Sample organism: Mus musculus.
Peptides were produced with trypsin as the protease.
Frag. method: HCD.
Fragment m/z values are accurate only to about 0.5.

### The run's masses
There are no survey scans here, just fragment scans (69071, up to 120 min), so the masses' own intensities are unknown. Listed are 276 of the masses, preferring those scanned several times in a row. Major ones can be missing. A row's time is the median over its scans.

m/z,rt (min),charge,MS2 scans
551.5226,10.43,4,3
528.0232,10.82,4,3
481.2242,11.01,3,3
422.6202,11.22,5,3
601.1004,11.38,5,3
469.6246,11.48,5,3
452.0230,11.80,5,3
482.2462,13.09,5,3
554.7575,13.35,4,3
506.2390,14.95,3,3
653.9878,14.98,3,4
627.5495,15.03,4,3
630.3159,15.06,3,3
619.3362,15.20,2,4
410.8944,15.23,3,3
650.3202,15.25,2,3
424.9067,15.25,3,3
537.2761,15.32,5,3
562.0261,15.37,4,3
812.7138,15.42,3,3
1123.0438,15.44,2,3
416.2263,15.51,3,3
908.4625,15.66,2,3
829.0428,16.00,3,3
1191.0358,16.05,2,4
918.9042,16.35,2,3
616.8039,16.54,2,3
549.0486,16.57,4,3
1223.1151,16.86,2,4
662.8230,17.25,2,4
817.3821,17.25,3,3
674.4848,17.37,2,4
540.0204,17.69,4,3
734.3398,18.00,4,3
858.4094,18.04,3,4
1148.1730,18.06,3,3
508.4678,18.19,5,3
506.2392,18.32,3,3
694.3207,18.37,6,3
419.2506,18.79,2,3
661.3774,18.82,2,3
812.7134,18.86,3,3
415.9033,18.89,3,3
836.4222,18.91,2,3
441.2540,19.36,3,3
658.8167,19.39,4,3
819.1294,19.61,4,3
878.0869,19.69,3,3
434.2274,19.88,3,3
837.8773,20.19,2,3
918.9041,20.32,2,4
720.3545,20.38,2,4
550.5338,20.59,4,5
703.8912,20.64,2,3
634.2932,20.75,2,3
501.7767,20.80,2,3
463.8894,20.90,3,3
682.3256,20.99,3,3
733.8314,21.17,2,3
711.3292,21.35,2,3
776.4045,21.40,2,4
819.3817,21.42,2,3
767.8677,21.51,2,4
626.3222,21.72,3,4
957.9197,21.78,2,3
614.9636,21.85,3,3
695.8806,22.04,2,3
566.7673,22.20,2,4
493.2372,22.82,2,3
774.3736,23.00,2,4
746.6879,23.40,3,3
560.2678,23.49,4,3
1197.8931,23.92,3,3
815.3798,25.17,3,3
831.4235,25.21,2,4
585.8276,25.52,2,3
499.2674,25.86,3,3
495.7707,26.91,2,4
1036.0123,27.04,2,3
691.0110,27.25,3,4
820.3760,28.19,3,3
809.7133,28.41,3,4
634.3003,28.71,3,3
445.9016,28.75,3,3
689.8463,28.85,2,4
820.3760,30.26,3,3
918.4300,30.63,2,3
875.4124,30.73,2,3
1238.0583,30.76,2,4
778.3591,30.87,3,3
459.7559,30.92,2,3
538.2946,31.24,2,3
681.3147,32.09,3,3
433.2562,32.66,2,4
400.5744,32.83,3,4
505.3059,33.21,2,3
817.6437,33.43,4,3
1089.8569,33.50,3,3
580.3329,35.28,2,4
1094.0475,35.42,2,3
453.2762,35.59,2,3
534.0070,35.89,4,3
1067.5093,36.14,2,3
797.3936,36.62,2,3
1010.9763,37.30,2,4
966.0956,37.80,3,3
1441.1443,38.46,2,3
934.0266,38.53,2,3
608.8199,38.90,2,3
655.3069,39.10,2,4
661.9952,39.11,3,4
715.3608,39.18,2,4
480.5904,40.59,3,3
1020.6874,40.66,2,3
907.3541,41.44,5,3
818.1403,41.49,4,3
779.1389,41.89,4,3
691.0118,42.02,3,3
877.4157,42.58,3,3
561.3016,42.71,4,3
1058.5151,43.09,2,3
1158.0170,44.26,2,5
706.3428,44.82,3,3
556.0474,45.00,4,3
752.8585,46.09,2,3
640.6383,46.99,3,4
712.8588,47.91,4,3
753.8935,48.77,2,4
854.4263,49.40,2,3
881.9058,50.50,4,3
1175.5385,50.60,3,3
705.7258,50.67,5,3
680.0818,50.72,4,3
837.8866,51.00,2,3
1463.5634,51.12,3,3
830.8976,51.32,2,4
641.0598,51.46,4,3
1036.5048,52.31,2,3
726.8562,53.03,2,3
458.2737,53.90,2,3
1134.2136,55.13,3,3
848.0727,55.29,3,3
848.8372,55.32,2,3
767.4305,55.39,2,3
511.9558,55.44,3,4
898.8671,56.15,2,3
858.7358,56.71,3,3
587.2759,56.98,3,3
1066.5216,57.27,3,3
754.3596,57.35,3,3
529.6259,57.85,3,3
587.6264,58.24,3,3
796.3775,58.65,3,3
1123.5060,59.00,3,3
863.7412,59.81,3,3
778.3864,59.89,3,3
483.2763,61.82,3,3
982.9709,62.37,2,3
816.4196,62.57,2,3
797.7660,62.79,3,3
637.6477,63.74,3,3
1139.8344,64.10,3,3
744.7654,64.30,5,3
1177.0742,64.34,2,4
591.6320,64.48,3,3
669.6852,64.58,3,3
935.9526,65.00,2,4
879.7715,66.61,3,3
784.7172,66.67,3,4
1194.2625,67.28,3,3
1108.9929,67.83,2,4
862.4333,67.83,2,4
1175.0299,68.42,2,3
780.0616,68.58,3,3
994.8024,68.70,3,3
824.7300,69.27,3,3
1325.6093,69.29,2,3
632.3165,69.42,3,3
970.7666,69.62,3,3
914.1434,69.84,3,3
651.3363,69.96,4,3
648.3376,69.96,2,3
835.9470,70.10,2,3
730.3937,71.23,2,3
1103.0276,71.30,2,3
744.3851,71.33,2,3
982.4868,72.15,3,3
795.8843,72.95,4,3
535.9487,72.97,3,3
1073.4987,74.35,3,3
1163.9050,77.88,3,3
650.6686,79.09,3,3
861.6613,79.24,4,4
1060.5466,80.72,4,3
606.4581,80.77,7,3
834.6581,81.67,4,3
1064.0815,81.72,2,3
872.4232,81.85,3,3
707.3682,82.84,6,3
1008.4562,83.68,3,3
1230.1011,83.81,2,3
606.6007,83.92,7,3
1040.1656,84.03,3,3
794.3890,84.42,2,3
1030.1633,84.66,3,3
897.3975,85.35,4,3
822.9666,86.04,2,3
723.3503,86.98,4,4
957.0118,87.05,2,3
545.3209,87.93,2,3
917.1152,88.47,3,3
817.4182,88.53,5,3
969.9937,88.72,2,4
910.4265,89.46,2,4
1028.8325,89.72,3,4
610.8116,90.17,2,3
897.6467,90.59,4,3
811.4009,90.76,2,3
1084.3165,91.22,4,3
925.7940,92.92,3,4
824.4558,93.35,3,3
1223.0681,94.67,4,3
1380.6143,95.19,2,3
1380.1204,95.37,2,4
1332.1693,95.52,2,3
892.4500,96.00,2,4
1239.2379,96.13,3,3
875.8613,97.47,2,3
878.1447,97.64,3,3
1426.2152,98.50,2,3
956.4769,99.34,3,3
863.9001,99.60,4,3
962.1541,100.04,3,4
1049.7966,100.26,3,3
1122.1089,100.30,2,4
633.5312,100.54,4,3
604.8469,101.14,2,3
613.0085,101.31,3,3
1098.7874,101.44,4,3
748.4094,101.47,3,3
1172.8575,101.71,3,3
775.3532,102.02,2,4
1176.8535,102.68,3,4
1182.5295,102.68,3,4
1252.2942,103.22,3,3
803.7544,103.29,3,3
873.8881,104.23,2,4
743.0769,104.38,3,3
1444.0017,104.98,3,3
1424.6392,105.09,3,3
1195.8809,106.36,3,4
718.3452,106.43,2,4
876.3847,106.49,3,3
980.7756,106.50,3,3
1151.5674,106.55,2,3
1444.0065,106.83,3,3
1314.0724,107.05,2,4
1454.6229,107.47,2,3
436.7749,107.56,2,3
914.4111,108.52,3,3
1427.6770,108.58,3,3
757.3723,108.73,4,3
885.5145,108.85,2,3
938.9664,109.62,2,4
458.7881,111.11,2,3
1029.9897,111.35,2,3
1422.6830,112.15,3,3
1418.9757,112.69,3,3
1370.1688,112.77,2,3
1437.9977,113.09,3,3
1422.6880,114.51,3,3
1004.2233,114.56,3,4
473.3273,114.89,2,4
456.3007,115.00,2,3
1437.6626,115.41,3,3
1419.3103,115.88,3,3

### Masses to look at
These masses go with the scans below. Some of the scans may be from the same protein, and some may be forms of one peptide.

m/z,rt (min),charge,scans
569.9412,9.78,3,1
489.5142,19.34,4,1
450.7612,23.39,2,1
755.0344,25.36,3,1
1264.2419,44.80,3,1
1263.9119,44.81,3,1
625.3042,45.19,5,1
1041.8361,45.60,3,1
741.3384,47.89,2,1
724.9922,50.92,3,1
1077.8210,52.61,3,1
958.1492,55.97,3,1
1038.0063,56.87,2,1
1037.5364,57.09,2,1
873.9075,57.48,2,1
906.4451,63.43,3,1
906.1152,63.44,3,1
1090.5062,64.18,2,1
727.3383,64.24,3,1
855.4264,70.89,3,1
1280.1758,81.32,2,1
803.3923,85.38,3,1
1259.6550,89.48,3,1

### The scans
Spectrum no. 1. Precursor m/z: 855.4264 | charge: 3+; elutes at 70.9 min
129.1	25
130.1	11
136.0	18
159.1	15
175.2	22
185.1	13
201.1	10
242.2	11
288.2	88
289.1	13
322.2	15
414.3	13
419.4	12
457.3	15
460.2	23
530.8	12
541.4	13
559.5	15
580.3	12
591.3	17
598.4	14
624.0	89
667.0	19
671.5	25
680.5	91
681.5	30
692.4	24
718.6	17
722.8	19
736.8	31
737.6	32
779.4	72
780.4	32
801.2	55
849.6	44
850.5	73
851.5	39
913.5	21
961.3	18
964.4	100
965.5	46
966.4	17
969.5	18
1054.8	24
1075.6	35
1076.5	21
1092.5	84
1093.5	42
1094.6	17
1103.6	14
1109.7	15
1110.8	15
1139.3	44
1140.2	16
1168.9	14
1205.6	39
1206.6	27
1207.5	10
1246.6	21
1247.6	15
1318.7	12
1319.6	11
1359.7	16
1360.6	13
Putative peptide: REKPSPSMFGELLQNASTMGDLR - firm
Protein: Ubiquitin carboxyl-terminal hydrolase 54 (Usp54, Q8BL06)
Assigned peaks: y9 at 964.4; b12++ at 680.5; b11++ at 624.0; y2 at 288.2; y10 at 1092.5; y8 at 850.5; y7 at 779.4; b14++ at 801.2; y9 13C at 965.5; parent-H2O+++ at 849.6; b21++ at 1139.3; y10 13C at 1093.5; y8 13C at 851.5; y11 at 1205.6; y7 13C at 780.4; b13++ at 736.8; y11 13C at 1206.6; a1 at 129.1; b12-H2O++ at 671.5; y6 at 692.4; y4 at 460.2; y1 at 175.2; b8 at 913.5; b11 at 1246.6; y5 at 591.3; b12 at 1359.7; b8++ at 457.3; b11 13C at 1247.6; b10++ at 559.5; b5 at 598.4; b3 at 414.3; b12 13C at 1360.6; b5-H2O at 580.3; b9++ at 530.8; y12 at 1318.7; y12 13C at 1319.6

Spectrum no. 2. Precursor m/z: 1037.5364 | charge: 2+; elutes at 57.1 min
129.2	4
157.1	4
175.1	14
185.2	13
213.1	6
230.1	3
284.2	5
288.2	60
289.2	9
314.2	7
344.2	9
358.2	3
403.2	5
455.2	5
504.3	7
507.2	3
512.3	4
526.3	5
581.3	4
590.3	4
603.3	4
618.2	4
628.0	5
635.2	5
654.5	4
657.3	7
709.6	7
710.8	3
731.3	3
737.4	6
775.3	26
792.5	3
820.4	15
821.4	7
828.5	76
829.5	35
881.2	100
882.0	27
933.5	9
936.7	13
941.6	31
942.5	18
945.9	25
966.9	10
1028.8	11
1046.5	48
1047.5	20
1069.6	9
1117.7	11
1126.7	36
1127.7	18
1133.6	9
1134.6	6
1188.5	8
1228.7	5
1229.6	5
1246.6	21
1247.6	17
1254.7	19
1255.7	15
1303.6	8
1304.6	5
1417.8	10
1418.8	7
Putative peptide: LAEPDMYQGKLPQVTDIR - firm
Protein: Ubiquitin carboxyl-terminal hydrolase 54 (Usp54, Q8BL06)
Assigned peaks: y15++ at 881.2; y7 at 828.5; y2 at 288.2; y10 at 1126.7; y7 13C at 829.5; y8 at 941.6; y13++ at 775.3; y16++ at 945.9; b11 at 1246.6; y11 at 1254.7; y8 13C at 942.5; y10 13C at 1127.7; b11 13C at 1247.6; b7 at 820.4; y11 13C at 1255.7; y1 at 175.1; b2 at 185.2; y16-H2O++ at 936.7; parent-H2O++ at 1028.8; y12 at 1417.8; y9 at 1069.6; b10 at 1133.6; y12++ at 709.6; y4 at 504.3; b7 13C at 821.4; y12 13C at 1418.8; b3 at 314.2; b6 at 657.3; b10 13C at 1134.6; b11-H2O at 1228.7; b5 at 526.3; y3 at 403.2; y11++ at 628.0; y5 at 603.3; a7 at 792.5; y6 at 731.3

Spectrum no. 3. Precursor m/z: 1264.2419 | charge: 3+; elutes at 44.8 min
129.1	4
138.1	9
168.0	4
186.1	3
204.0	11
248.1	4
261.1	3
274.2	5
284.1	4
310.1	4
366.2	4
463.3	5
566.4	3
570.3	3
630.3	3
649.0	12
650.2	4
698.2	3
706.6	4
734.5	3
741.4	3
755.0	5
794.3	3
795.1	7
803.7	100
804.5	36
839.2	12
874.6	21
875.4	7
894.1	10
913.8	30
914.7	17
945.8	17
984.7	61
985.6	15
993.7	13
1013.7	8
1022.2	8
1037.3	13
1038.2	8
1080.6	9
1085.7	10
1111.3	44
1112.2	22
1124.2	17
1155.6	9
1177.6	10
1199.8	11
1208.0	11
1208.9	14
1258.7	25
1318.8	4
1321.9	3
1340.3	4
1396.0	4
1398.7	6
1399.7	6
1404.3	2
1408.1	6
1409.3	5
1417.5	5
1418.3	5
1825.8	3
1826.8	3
Putative peptide: MESGYESSERNSSSPVSLDAAPPDSVNVYRDQSTK picked at isotope +1 - tentative
Protein: Ubiquitin carboxyl-terminal hydrolase 54 (Usp54, Q8BL06), if the peptide is right
Assigned peaks: y14++ at 803.7; y16++ at 874.6; y11++ at 649.0; y15++ at 839.2; y23-H2O++ at 1208.0; y33+++ at 1177.6; b19++ at 1022.2; y13++ at 755.0; y4 at 463.3; y1-H2O at 129.1; y26++ at 1396.0; y12++ at 706.6; y2 at 248.1; y3++ at 168.0; y6 at 734.5; b2 at 261.1

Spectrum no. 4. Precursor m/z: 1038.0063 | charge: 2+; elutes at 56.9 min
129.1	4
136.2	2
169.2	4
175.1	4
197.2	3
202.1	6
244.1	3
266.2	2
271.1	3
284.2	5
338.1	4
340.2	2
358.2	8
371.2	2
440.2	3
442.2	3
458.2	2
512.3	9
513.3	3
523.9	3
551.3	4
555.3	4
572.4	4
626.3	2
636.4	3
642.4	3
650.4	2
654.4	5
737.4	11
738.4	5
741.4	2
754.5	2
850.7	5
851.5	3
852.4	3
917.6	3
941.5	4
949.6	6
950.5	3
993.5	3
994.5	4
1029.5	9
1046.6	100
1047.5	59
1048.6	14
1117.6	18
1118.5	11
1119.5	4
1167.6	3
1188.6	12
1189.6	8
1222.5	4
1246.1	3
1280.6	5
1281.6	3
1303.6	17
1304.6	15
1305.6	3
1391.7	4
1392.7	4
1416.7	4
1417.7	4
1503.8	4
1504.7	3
Putative peptide: NSSSPVSLDAAPPDSVNVYR - firm
Protein: Ubiquitin carboxyl-terminal hydrolase 54 (Usp54, Q8BL06)
Assigned peaks: y9 at 1046.6; y9 13C at 1047.5; y10 at 1117.6; y12 at 1303.6; y12 13C at 1304.6; y11 at 1188.6; y6 at 737.4; y10 13C at 1118.5; y11 13C at 1189.6; b4-H2O at 358.2; y8 at 949.6; b2 at 202.1; y6 13C at 738.4; y1 at 175.1; y14 at 1503.8; b6 at 572.4; b6-NH3 at 555.3; b10-NH3 at 941.5; y13 13C at 1417.7; y4 at 551.3; y13 at 1416.7; y2 at 338.1; y7 at 852.4; b3-H2O at 271.1; y8 13C at 950.5; y14 13C at 1504.7; b7-NH3 at 642.4; b8-H2O at 754.5; y5 at 650.4; immonium Y at 136.2

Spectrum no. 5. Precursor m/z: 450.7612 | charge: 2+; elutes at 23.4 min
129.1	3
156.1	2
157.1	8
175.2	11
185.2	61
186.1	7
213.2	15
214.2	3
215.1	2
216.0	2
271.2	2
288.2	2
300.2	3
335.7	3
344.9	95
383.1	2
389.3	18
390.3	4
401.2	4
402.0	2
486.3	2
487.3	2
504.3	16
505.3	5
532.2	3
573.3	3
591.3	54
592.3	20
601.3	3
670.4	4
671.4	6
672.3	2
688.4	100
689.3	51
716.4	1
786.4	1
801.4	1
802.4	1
Putative peptide: VLPSDTLR - firm
Protein: Ubiquitin carboxyl-terminal hydrolase 54 (Usp54, Q8BL06)
Assigned peaks: y6 at 688.4; y6++ at 344.9; a2 at 185.2; y5 at 591.3; y6 13C at 689.3; y5 13C at 592.3; y3 at 389.3; y4 at 504.3; b2 at 213.2; y1 at 175.2; y1-H2O at 157.1; y6-NH3 at 671.4; y4 13C at 505.3; y6-H2O at 670.4; y3 13C at 390.3; y7++ at 401.2; y5-H2O at 573.3; y6-H2O++ at 335.7; y2 at 288.2; y6-NH3 13C at 672.3; y4-H2O at 486.3

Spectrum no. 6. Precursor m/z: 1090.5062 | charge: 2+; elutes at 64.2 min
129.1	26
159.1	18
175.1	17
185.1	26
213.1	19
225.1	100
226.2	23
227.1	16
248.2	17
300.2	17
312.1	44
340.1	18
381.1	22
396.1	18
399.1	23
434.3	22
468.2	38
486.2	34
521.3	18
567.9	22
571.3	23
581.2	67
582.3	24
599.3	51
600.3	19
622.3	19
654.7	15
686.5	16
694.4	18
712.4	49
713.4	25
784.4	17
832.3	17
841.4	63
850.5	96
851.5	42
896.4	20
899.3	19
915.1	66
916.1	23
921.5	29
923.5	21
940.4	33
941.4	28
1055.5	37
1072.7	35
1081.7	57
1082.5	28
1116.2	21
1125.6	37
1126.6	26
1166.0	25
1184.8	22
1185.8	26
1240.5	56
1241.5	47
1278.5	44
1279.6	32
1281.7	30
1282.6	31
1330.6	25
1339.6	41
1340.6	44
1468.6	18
Putative peptide: SHSSSILEVDCTAPMTSWTK - firm
Protein: Ubiquitin carboxyl-terminal hydrolase 54 (Usp54, Q8BL06)
Assigned peaks: b2 at 225.1; y7 at 850.5; b6-H2O at 581.2; b8 at 841.4; parent-H2O++ at 1081.7; y11 at 1240.5; b6 at 599.3; b7 at 712.4; y11 13C at 1241.5; b3 at 312.1; y7 13C at 851.5; y12 at 1339.6; b5-H2O at 468.2; y10 at 1125.6; b10 at 1055.5; b5 at 486.2; b9 at 940.4; y8 at 921.5; y1-H2O at 129.1; y10 13C at 1126.6; b13 at 1330.6; b7 13C at 713.4; b6-H2O 13C at 582.3; b4 at 399.1; a6 at 571.3; y3 at 434.3; b4-H2O at 381.1; b9-NH3 at 923.5; y5 at 622.3; b6 13C at 600.3; y13 at 1468.6; y4 at 521.3; b7-H2O at 694.4; immonium W at 159.1; y2 at 248.2; y7-H2O at 832.3

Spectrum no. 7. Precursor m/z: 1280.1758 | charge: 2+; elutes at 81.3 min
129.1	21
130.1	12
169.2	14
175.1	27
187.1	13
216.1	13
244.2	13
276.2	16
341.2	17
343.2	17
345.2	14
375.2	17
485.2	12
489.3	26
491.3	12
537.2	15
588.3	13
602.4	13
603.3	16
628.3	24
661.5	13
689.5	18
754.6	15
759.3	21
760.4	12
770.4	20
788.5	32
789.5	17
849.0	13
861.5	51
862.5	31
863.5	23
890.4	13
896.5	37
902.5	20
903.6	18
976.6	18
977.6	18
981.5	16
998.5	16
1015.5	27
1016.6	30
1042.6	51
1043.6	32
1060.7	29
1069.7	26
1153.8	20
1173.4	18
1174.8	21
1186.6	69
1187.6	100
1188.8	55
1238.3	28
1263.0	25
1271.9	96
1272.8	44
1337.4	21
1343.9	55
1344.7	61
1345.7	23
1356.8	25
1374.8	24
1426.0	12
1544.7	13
Putative peptide: SKELGSSVNLGTSLPLDSWVNVTR - firm
Protein: Ubiquitin carboxyl-terminal hydrolase 54 (Usp54, Q8BL06)
Assigned peaks: y10 at 1186.6; y20-H2O++ at 1042.6; y7 at 861.5; b8 at 788.5; y7 13C at 862.5; b10 at 1015.5; y1 at 175.1; y4 at 489.3; b14-NH3 at 1356.8; b9 at 902.5; b8-H2O at 770.4; y8 at 976.6; b7 at 689.5; y3 at 375.2; b8 13C at 789.5; y2 at 276.2; b10-NH3 at 998.5; b3 at 345.2; b2 at 216.1; y5 at 588.3; y14 at 1544.7; b6 at 602.4

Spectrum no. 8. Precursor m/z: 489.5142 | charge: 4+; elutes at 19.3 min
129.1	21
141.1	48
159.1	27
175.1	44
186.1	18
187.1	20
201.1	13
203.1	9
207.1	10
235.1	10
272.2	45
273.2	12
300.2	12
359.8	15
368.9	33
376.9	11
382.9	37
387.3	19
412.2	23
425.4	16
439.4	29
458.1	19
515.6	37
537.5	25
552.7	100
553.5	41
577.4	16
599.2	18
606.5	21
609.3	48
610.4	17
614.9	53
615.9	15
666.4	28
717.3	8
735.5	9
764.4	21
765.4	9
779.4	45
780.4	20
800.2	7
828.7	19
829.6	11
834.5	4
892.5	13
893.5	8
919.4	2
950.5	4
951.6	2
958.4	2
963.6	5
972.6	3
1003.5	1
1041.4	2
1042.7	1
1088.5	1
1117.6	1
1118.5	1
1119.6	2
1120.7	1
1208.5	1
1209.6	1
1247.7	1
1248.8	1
Putative peptide: LWGTARPGSHLLEQHPR - firm
Protein: Ubiquitin carboxyl-terminal hydrolase 54 (Usp54, Q8BL06)
Assigned peaks: y15+++ at 552.7; y16+++ at 614.9; y2 at 272.2; y6 at 779.4; y1 at 175.1; y8++ at 515.6; y5 at 666.4; immonium W at 159.1; b7-H2O at 764.4; y6 13C at 780.4; b4 at 458.1; y15++ at 828.7; y7 at 892.5; b2 at 300.2; y7 13C at 893.5; y14++ at 800.2

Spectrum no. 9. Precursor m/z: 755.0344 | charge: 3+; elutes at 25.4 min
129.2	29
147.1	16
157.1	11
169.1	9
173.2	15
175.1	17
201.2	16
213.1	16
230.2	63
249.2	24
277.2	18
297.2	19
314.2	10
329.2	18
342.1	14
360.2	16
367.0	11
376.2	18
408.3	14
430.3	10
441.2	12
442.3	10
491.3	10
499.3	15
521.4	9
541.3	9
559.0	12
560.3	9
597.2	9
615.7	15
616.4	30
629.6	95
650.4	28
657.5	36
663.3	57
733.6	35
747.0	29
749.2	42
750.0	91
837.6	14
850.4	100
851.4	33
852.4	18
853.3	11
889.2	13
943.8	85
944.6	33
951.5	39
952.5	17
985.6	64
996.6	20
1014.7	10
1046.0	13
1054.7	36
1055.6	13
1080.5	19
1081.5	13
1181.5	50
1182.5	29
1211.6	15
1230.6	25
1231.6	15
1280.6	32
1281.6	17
Putative peptide: EFTPDEVSKPTANDIKDGGSR - good
Protein: Ubiquitin carboxyl-terminal hydrolase 54 (Usp54, Q8BL06)
Assigned peaks: y18+++ at 629.6; y18++ at 943.8; y19+++ at 663.3; parent-H2O+++ at 749.2; y12 at 1230.6; a2 at 249.2; y4 at 376.2; b2 at 277.2; y1 at 175.1; b3-H2O or b6++ at 360.2; y16++ at 837.6; y1-H2O at 157.1; y5 at 491.3; y17+++ at 597.2

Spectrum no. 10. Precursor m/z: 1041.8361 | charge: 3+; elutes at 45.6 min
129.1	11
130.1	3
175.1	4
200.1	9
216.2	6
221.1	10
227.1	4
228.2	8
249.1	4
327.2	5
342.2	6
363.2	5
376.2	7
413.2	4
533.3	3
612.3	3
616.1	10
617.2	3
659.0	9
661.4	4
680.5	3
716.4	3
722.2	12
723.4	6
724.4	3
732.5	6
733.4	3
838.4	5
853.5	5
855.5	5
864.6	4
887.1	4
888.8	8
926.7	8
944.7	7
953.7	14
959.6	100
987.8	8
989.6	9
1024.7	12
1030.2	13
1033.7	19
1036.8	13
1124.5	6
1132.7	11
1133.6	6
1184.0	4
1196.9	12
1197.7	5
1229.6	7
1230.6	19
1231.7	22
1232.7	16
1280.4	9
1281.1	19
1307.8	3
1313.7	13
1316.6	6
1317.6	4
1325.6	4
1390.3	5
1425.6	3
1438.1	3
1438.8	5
Putative peptide: TFPEDAAKEFTPDEVSKPTANDIKDGGSR picked at isotope +1 - good
Protein: Ubiquitin carboxyl-terminal hydrolase 54 (Usp54, Q8BL06)
Assigned peaks: y23++ at 1231.7; y12 at 1230.6; y12++ at 616.1; a2 at 221.1; b9 at 989.6; y4 at 376.2; y1 at 175.1; b2 at 249.1; b6 at 661.4; b24-H2O++ at 1307.8

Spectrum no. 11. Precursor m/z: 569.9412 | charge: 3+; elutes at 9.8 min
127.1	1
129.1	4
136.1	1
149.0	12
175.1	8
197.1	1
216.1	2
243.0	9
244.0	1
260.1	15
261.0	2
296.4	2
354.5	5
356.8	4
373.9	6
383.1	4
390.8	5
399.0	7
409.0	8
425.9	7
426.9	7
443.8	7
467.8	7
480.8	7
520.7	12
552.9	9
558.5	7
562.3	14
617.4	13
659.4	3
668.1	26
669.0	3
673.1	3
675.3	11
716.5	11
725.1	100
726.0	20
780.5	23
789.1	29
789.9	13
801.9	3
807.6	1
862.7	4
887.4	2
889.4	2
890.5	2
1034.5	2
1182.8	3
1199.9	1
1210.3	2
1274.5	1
Putative peptide: MQNTSTRDVIGSQDR - firm
Protein: Ubiquitin carboxyl-terminal hydrolase 54 (Usp54, Q8BL06)
Assigned peaks: y13++ at 725.1; y14++ at 789.1; y12++ at 668.1; b2 at 260.1; y5 at 562.3; y11++ at 617.4; y6 at 675.3; b2-NH3 at 243.0; y1 at 175.1; b8++ at 467.8; y8 at 889.4

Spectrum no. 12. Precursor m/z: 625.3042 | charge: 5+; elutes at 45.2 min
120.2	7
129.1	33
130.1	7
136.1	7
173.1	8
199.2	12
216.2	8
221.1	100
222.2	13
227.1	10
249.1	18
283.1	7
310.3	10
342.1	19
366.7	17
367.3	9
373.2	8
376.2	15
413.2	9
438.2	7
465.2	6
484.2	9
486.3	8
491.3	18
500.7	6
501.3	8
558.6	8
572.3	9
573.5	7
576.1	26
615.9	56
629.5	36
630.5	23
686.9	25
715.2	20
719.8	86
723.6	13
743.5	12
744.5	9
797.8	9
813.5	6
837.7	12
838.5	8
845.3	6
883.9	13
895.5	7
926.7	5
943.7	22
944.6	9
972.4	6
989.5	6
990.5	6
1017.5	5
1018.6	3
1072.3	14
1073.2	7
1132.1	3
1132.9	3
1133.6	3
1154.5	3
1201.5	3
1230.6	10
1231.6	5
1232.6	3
Against scan 9, the neutral mass is about 859.40 Da heavier. The peaks in common include that scan's y4, y5, y12, y16++, y18++ and y18+++.
Putative peptide: TFPEDAAKEFTPDEVSKPTANDIKDGGSR - firm
Protein: Ubiquitin carboxyl-terminal hydrolase 54 (Usp54, Q8BL06)
Assigned peaks: a2 at 221.1; y12++ at 615.9; y18+++ at 629.5; y18++ at 943.7; y5 at 491.3; b2 at 249.1; y7++ or b7++ at 366.7; y4 at 376.2; y14++ at 723.6; y16++ at 837.7; y12 at 1230.6; y6++ at 310.3; y22+++ or b22+++ at 797.8; b5-H2O at 572.3; immonium F at 120.2; y24+++ at 845.3; b9-NH3 at 972.4; b9 at 989.5; y26+++ at 926.7; y21++ at 1132.1; y11 at 1133.6

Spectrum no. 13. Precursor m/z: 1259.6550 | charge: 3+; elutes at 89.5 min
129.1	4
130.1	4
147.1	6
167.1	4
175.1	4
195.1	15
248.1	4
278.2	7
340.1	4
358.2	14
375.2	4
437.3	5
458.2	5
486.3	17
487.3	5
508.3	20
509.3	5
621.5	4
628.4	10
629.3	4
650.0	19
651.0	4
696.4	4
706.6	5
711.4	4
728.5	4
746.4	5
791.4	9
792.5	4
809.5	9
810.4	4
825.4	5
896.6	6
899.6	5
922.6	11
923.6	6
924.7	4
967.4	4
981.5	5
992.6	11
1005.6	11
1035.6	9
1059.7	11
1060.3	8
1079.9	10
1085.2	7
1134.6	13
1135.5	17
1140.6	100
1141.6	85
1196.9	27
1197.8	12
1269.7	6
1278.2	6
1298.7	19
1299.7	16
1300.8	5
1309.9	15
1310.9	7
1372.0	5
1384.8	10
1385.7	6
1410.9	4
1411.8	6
Putative peptide: GHYQPLLLLYADPQGTPVSAQDLPPHAQFLPYTK picked at isotope +1 - fair; alternatively GHYQPLLLLYADPQGTPVSAQ(deam)DLPPHAQFLPYTK - speculative
Protein: Ubiquitin carboxyl-terminal hydrolase 54 (Usp54, Q8BL06)
Assigned peaks for the leading candidate: y31+++ at 1140.6; y22++ at 1196.9; y4 at 508.3; y11 at 1298.7; y11++ at 650.0; b4 at 486.3; y11 13C at 1299.7; b2 at 195.1; b3 at 358.2; b8 at 922.6; b12 at 1384.8; b7-H2O at 791.4; b9 at 1035.6; b7 at 809.5; b12 13C at 1385.7; b11 at 1269.7; y7 at 896.6; b8 13C at 923.6; y12 at 1411.8; y1 at 147.1; y4 13C at 509.3; b4 13C at 487.3; y12++ at 706.6; a2 at 167.1; y2 at 248.1; y5 at 621.5; y1-H2O at 129.1; b6 at 696.4; y8 at 967.4; b7 13C at 810.4; b3-H2O at 340.1

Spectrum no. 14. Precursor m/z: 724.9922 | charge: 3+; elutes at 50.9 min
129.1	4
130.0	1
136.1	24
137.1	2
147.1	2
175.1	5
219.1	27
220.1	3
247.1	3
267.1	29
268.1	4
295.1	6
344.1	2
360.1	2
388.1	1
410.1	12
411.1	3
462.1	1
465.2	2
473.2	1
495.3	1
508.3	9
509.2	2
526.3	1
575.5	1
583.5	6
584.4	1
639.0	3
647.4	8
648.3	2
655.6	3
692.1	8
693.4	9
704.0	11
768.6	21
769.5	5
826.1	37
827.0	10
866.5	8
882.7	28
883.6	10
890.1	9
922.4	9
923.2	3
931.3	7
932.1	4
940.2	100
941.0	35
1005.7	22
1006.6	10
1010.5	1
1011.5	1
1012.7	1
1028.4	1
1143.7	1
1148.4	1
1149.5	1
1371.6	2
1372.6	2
Putative peptide: YMDLDELQNQGRSDGFER - firm
Protein: Ubiquitin carboxyl-terminal hydrolase 54 (Usp54, Q8BL06)
Assigned peaks: y16++ at 940.2; y14++ at 826.1; a2 at 267.1; y15++ at 882.7; immonium Y at 136.1; y17++ at 1005.7; y13++ at 768.6; b3 at 410.1; y12++ at 704.0; y4 at 508.3; y6-NH3 at 693.4; y11++ at 647.4; y7 at 866.5; y10++ at 583.5; b2 at 295.1; y1 at 175.1; b3 13C at 411.1; y4 13C at 509.2

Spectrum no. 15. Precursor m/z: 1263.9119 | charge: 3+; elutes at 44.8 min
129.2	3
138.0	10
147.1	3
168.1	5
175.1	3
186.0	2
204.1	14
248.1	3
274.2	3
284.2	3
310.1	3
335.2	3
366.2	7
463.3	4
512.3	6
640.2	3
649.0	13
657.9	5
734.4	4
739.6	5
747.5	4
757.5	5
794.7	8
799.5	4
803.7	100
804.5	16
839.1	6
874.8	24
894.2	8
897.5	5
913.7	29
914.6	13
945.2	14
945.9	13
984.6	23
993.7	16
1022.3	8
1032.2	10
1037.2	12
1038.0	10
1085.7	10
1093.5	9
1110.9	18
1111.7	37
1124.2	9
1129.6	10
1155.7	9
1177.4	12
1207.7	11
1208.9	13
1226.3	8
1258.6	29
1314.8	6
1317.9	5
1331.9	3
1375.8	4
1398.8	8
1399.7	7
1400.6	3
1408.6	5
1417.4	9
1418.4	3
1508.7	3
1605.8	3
Putative peptide: MESGYESSERNSSSPVSLDAAPPDSVNVYRDQSTK - good
Protein: Ubiquitin carboxyl-terminal hydrolase 54 (Usp54, Q8BL06)
Assigned peaks: y14++ at 803.7; y16++ at 874.8; y11++ at 649.0; y33+++ at 1177.4; y19++ or y29+++ at 1032.2; y31+++ or y21++ at 1129.6; b19++ at 1022.3; y15++ at 839.1; y7 at 897.5; y25++ at 1317.9; y3++ at 168.1; y6 at 734.4; y4 at 463.3; y14 at 1605.8; y1-H2O at 129.2; y13 at 1508.7; y1 at 147.1; y2 at 248.1; y3 at 335.2

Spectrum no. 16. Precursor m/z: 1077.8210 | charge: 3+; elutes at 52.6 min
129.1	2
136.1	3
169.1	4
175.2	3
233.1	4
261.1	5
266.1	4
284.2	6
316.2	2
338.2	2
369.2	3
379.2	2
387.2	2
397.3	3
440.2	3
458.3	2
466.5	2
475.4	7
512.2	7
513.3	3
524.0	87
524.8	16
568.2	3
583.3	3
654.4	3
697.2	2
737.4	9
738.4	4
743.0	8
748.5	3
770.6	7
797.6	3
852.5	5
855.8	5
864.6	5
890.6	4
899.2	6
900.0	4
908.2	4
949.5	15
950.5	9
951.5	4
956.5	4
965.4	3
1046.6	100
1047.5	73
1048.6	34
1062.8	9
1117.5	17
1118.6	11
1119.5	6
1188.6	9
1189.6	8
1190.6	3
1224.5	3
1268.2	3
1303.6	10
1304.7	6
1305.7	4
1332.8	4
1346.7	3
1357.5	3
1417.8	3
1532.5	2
Compared with scan 4, the neutral mass is about 1156.44 Da heavier. Shared peaks include that scan's y2, y6, y7, y8, y9, y10, y11 and y12.
Putative peptide: MESGYESSERN(deam)SSSPVSLDAAPPDSVNVYR - tentative
Protein: Ubiquitin carboxyl-terminal hydrolase 54 (Usp54, Q8BL06), if the peptide is right
Assigned peaks: y9 at 1046.6; y9++ at 524.0; y9 13C at 1047.5; y10 at 1117.5; y8 at 949.5; y10 13C at 1118.6; y12 at 1303.6; y8 13C at 950.5; y11 at 1188.6; y6 at 737.4; y11 13C at 1189.6; y12 13C at 1304.7; b16-H2O++ at 855.8; b2 at 261.1; y7 at 852.5; y6 13C at 738.4; a2 at 233.1; y24++ at 1268.2; immonium Y at 136.1; b5 at 568.2; y1 at 175.2; y23++ at 1224.5; y6++ at 369.2; y2 at 338.2; b14 at 1532.5; b6 at 697.2

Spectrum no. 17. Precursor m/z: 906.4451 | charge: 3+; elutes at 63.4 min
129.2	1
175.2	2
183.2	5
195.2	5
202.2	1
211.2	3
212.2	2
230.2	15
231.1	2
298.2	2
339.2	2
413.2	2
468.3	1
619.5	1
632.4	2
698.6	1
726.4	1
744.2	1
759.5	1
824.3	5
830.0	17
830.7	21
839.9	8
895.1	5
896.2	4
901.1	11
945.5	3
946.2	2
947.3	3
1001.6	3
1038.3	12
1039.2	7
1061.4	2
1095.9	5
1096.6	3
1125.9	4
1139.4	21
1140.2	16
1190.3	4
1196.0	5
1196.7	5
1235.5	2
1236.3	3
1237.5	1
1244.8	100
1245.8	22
Putative peptide: unidentified

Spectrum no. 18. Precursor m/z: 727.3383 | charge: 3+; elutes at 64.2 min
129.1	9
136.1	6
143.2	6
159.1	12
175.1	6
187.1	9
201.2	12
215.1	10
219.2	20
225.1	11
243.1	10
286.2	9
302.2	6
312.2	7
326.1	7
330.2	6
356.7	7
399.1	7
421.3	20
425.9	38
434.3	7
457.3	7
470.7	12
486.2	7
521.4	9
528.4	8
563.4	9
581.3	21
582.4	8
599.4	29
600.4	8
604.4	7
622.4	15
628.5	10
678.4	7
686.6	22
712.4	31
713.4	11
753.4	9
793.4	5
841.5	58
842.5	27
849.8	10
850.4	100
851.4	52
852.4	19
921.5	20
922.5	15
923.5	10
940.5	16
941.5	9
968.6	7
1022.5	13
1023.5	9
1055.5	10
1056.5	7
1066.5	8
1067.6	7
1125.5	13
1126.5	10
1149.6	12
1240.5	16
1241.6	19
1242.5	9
The same neutral mass as scan 6, at another charge and at about the same time. Shared peaks include that scan's b10, y3, y4, y5, y7, y8, y10 and y11.
Putative peptide: SHSSSILEVDCTAPMTSWTK - firm
Protein: Ubiquitin carboxyl-terminal hydrolase 54 (Usp54, Q8BL06)
Assigned peaks: y7 at 850.4; b8 at 841.5; y7 13C at 851.4; y7++ at 425.9; b7 at 712.4; b6 at 599.4; b8 13C at 842.5; b6-H2O at 581.3; b8++ at 421.3; y8 at 921.5; b12-H2O at 1241.6; y11 at 1240.5; b9 at 940.5; y5 at 622.4; y10 at 1125.5; y9 at 1022.5; immonium W at 159.1; b2 at 225.1; b7 13C at 713.4; b10 at 1055.5; y10 13C at 1126.5; y6 at 753.4; b12-H2O 13C at 1242.5; y4 at 521.4; y1-H2O at 129.1; b9 13C at 941.5; y10++ at 563.4; y9 13C at 1023.5; b6-H2O 13C at 582.4; b10++ at 528.4; b6 13C at 600.4; b10 13C at 1056.5; y3 at 434.3; y5-H2O at 604.4; b3 at 312.2; b5 at 486.2; b7++ at 356.7; b4 at 399.1

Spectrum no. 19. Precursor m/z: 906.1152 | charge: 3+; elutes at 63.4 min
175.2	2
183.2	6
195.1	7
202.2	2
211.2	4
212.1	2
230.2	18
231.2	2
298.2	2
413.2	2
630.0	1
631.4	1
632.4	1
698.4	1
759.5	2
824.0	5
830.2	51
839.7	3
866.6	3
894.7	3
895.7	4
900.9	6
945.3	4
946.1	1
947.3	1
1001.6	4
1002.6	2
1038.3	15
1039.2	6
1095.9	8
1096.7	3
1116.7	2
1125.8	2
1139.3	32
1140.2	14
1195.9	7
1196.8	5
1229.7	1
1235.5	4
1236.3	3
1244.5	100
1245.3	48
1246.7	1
Putative peptide: TQPLSDGEVTSRSELDELQEEVVR - firm
Protein: Ubiquitin carboxyl-terminal hydrolase 54 (Usp54, Q8BL06)
Assigned peaks: y22++ at 1244.5; y22+++ at 830.2; y20++ at 1139.3; b2 at 230.2; y18++ at 1038.3; y19++ at 1095.9; y21++ at 1195.9; y16++ at 945.3; y15++ at 895.7; y8 at 1001.6; y8 13C at 1002.6

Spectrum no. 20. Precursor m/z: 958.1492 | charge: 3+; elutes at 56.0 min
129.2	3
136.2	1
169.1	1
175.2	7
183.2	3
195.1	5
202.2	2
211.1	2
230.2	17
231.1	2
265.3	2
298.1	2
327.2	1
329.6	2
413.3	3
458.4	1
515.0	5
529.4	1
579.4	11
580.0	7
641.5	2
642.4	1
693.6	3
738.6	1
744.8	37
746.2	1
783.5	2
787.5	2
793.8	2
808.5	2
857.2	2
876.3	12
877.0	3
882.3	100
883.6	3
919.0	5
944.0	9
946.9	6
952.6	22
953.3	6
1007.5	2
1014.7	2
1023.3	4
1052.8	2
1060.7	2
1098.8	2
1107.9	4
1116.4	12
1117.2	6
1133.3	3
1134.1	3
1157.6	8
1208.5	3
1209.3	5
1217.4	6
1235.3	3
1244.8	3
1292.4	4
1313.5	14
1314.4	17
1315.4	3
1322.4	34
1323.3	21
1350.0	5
Compared with scan 19, this peptide measures about 156.10 Da heavier. Shared peaks include that scan's b2. Shifted by that mass, divided by the ion's charge: that scan's y8 to 1157.6 (y9 here), y16++ to 1023.3 (y17++ here), y18++ to 1116.4 (y19++ here), y20++ to 1217.4 (y21++ here), y22++ to 1322.4 (y23++ here).
Putative peptide: TQPLSDGEVTSRSELDELQEEVVRR - firm
Protein: Ubiquitin carboxyl-terminal hydrolase 54 (Usp54, Q8BL06)
Assigned peaks: y23+++ at 882.3; b14++ or y19+++ at 744.8; y23++ at 1322.4; parent-H2O+++ at 952.6; b2 at 230.2; y23-H2O++ or y23-NH3++ at 1313.5; y19++ at 1116.4; y9++ at 579.4; y9 at 1157.6; y1 at 175.2; y21++ at 1217.4; b24++ at 1350.0; y17++ at 1023.3; y3-NH3 at 413.3; y11++ at 693.6; y5++ at 329.6; y6 at 787.5

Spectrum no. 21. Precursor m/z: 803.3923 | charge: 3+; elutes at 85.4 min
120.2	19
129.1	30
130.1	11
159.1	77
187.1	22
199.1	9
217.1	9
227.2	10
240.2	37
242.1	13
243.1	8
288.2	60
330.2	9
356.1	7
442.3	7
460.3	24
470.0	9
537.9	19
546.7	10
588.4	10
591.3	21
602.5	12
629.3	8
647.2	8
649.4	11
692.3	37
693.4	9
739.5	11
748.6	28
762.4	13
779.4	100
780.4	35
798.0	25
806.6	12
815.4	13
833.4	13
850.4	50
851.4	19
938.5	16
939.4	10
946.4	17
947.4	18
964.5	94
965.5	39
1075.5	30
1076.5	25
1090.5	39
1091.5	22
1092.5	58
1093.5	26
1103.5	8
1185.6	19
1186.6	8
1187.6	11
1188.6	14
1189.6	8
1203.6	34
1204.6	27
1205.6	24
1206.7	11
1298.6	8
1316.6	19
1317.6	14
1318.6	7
Compared with scan 1, this peptide measures about 156.10 Da lighter. The peaks in common include that scan's y2, y4, y5, y6, y7, y8, y9 and y10. Moved by the same mass, divided by the ion's charge: scan 1's b11 to 1090.5 (b10 here), b12 to 1203.6 (b11 here), b12++ to 602.5 (b11++ here).
Putative peptide: EKPSPSMFGELLQNASTMGDLR - firm
Protein: Ubiquitin carboxyl-terminal hydrolase 54 (Usp54, Q8BL06)
Assigned peaks: y7 at 779.4; y9 at 964.5; y2 at 288.2; y10 at 1092.5; y8 at 850.4; y9 13C at 965.5; b10 at 1090.5; b2-H2O at 240.2; y6 at 692.3; y7 13C at 780.4; b11 at 1203.6; y10-NH3 at 1075.5; b11 13C at 1204.6; y10 13C at 1093.5; y10-NH3 13C at 1076.5; y4 at 460.3; b10 13C at 1091.5; y5 at 591.3; b11-H2O at 1185.6; y8 13C at 851.4; immonium F at 120.2; b12 at 1316.6; y9-NH3 at 947.4; y9-H2O at 946.4; y11-NH3 at 1188.6; b12 13C at 1317.6; y7-NH3 at 762.4; y8-NH3 at 833.4; b15++ at 815.4; b15-H2O++ at 806.6; b11++ at 602.5; y11-H2O at 1187.6; y6 13C at 693.4; b11-H2O 13C at 1186.6; y11-NH3 13C at 1189.6; b12-H2O at 1298.6

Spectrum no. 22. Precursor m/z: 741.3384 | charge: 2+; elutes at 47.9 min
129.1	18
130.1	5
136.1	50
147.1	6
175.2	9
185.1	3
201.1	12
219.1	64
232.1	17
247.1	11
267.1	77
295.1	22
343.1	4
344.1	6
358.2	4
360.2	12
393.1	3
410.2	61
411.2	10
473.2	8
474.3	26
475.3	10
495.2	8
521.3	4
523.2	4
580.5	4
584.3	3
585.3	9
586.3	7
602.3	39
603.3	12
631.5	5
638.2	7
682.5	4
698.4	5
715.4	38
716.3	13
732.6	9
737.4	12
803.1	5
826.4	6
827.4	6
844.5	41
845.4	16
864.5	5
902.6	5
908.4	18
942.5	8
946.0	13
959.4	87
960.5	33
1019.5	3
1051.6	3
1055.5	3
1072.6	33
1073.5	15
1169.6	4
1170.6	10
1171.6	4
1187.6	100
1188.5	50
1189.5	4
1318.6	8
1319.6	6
Against scan 14, the neutral mass is about 691.29 Da lighter. Recurring here: scan 14's b2, b3 and y1. Shifted by that mass, divided by the ion's charge: scan 14's y12++ to 358.2 (y6++ here).
Putative peptide: YMDLDELQNQGR - firm
Protein: Ubiquitin carboxyl-terminal hydrolase 54 (Usp54, Q8BL06)
Assigned peaks: y10 at 1187.6; y8 at 959.4; a2 at 267.1; b3 at 410.2; y10 13C at 1188.5; y7 at 844.5; y5 at 602.3; y6 at 715.4; y9 at 1072.6; y8 13C at 960.5; y4 at 474.3; b2 at 295.1; y2 at 232.1; y7 13C at 845.4; y9 13C at 1073.5; y6 13C at 716.3; y3 at 360.2; y5 13C at 603.3; b3 13C at 411.2; y4 13C at 475.3; y10-NH3 at 1170.6; y1 at 175.2; y5-NH3 or y10-H2O++ at 585.3; parent-H2O++ at 732.6; y11 at 1318.6; a4 at 495.2; y8-NH3 at 942.5; b5 at 638.2; y7-NH3 at 827.4; y11 13C at 1319.6; y7-H2O at 826.4; y6-NH3 at 698.4; y10-NH3 13C at 1171.6; y6++ at 358.2; y3-NH3 at 343.1; y10-H2O at 1169.6; b4 at 523.2; y5-H2O at 584.3; b3-NH3 at 393.1; y9-NH3 at 1055.5

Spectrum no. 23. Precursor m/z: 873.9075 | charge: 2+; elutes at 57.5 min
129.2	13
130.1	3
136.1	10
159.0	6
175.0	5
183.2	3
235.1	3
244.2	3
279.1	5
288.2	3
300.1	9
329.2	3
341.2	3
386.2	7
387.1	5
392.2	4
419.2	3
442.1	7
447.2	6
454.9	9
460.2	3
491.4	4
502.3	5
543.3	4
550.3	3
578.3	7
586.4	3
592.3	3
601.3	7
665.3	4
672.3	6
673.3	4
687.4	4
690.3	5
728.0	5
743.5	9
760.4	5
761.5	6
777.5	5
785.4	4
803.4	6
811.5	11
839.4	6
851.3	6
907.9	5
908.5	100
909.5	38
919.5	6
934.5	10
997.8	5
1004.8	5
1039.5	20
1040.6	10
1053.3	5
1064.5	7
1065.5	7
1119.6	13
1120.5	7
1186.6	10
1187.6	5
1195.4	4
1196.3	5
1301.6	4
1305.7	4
Putative peptide: SSSPSDFMPPLSQGPGR - firm
Protein: Ubiquitin carboxyl-terminal hydrolase 54 (Usp54, Q8BL06)
Assigned peaks: y9 at 908.5; y9 13C at 909.5; y10 at 1039.5; y8 at 811.5; y10 13C at 1040.6; y11 at 1186.6; y9++ at 454.9; y14++ at 743.5; y4 at 386.2; y6 at 601.3; b8 at 839.4; b7-H2O at 690.3; y11 13C at 1187.6; y12 at 1301.6; b6-H2O at 543.3; b3-H2O at 244.2; y3 at 329.2; b4-H2O at 341.2

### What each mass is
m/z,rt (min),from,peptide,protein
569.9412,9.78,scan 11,MQNTSTRDVIGSQDR,Usp54
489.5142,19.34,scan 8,LWGTARPGSHLLEQHPR,Usp54
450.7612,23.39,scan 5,VLPSDTLR,Usp54
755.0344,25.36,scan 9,EFTPDEVSKPTANDIKDGGSR,Usp54
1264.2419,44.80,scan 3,MESGYESSERNSSSPVSLDAAPPDSVNVYRDQSTK picked at isotope +1 (uncertain),"Usp54, if the peptide is right"
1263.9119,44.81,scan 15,MESGYESSERNSSSPVSLDAAPPDSVNVYRDQSTK,Usp54
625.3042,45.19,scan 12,TFPEDAAKEFTPDEVSKPTANDIKDGGSR,Usp54
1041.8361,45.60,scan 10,TFPEDAAKEFTPDEVSKPTANDIKDGGSR picked at isotope +1,Usp54
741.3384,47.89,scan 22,YMDLDELQNQGR,Usp54
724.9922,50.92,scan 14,YMDLDELQNQGRSDGFER,Usp54
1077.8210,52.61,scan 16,MESGYESSERN(deam)SSSPVSLDAAPPDSVNVYR (uncertain),"Usp54, if the peptide is right"
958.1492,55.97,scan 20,TQPLSDGEVTSRSELDELQEEVVRR,Usp54
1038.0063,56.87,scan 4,NSSSPVSLDAAPPDSVNVYR,Usp54
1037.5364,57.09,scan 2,LAEPDMYQGKLPQVTDIR,Usp54
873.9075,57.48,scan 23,SSSPSDFMPPLSQGPGR,Usp54
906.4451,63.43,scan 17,no label,-
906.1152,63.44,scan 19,TQPLSDGEVTSRSELDELQEEVVR,Usp54
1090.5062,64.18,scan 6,SHSSSILEVDCTAPMTSWTK,Usp54
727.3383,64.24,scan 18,SHSSSILEVDCTAPMTSWTK,Usp54
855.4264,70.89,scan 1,REKPSPSMFGELLQNASTMGDLR,Usp54
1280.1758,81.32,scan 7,SKELGSSVNLGTSLPLDSWVNVTR,Usp54
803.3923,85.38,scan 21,EKPSPSMFGELLQNASTMGDLR,Usp54
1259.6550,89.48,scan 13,GHYQPLLLLYADPQGTPVSAQDLPPHAQFLPYTK picked at isotope +1 (uncertain),Usp54

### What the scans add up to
- Scans 1, 2, 4, 5, 6, 7, 8, 9, 10, 11, 12, 13, 14, 15, 18, 19, 20, 21, 22 and 23: 18 peptides of Ubiquitin carboxyl-terminal hydrolase 54 (Usp54, Q8BL06). These scans cover residues 93-100, 201-223, 340-373, 546-574, 579-595, 600-634, 649-693, 720-737, 1088-1102, 1111-1127 and 1176-1217 of its 1588 residues. Scans 3 and 16 may belong here too.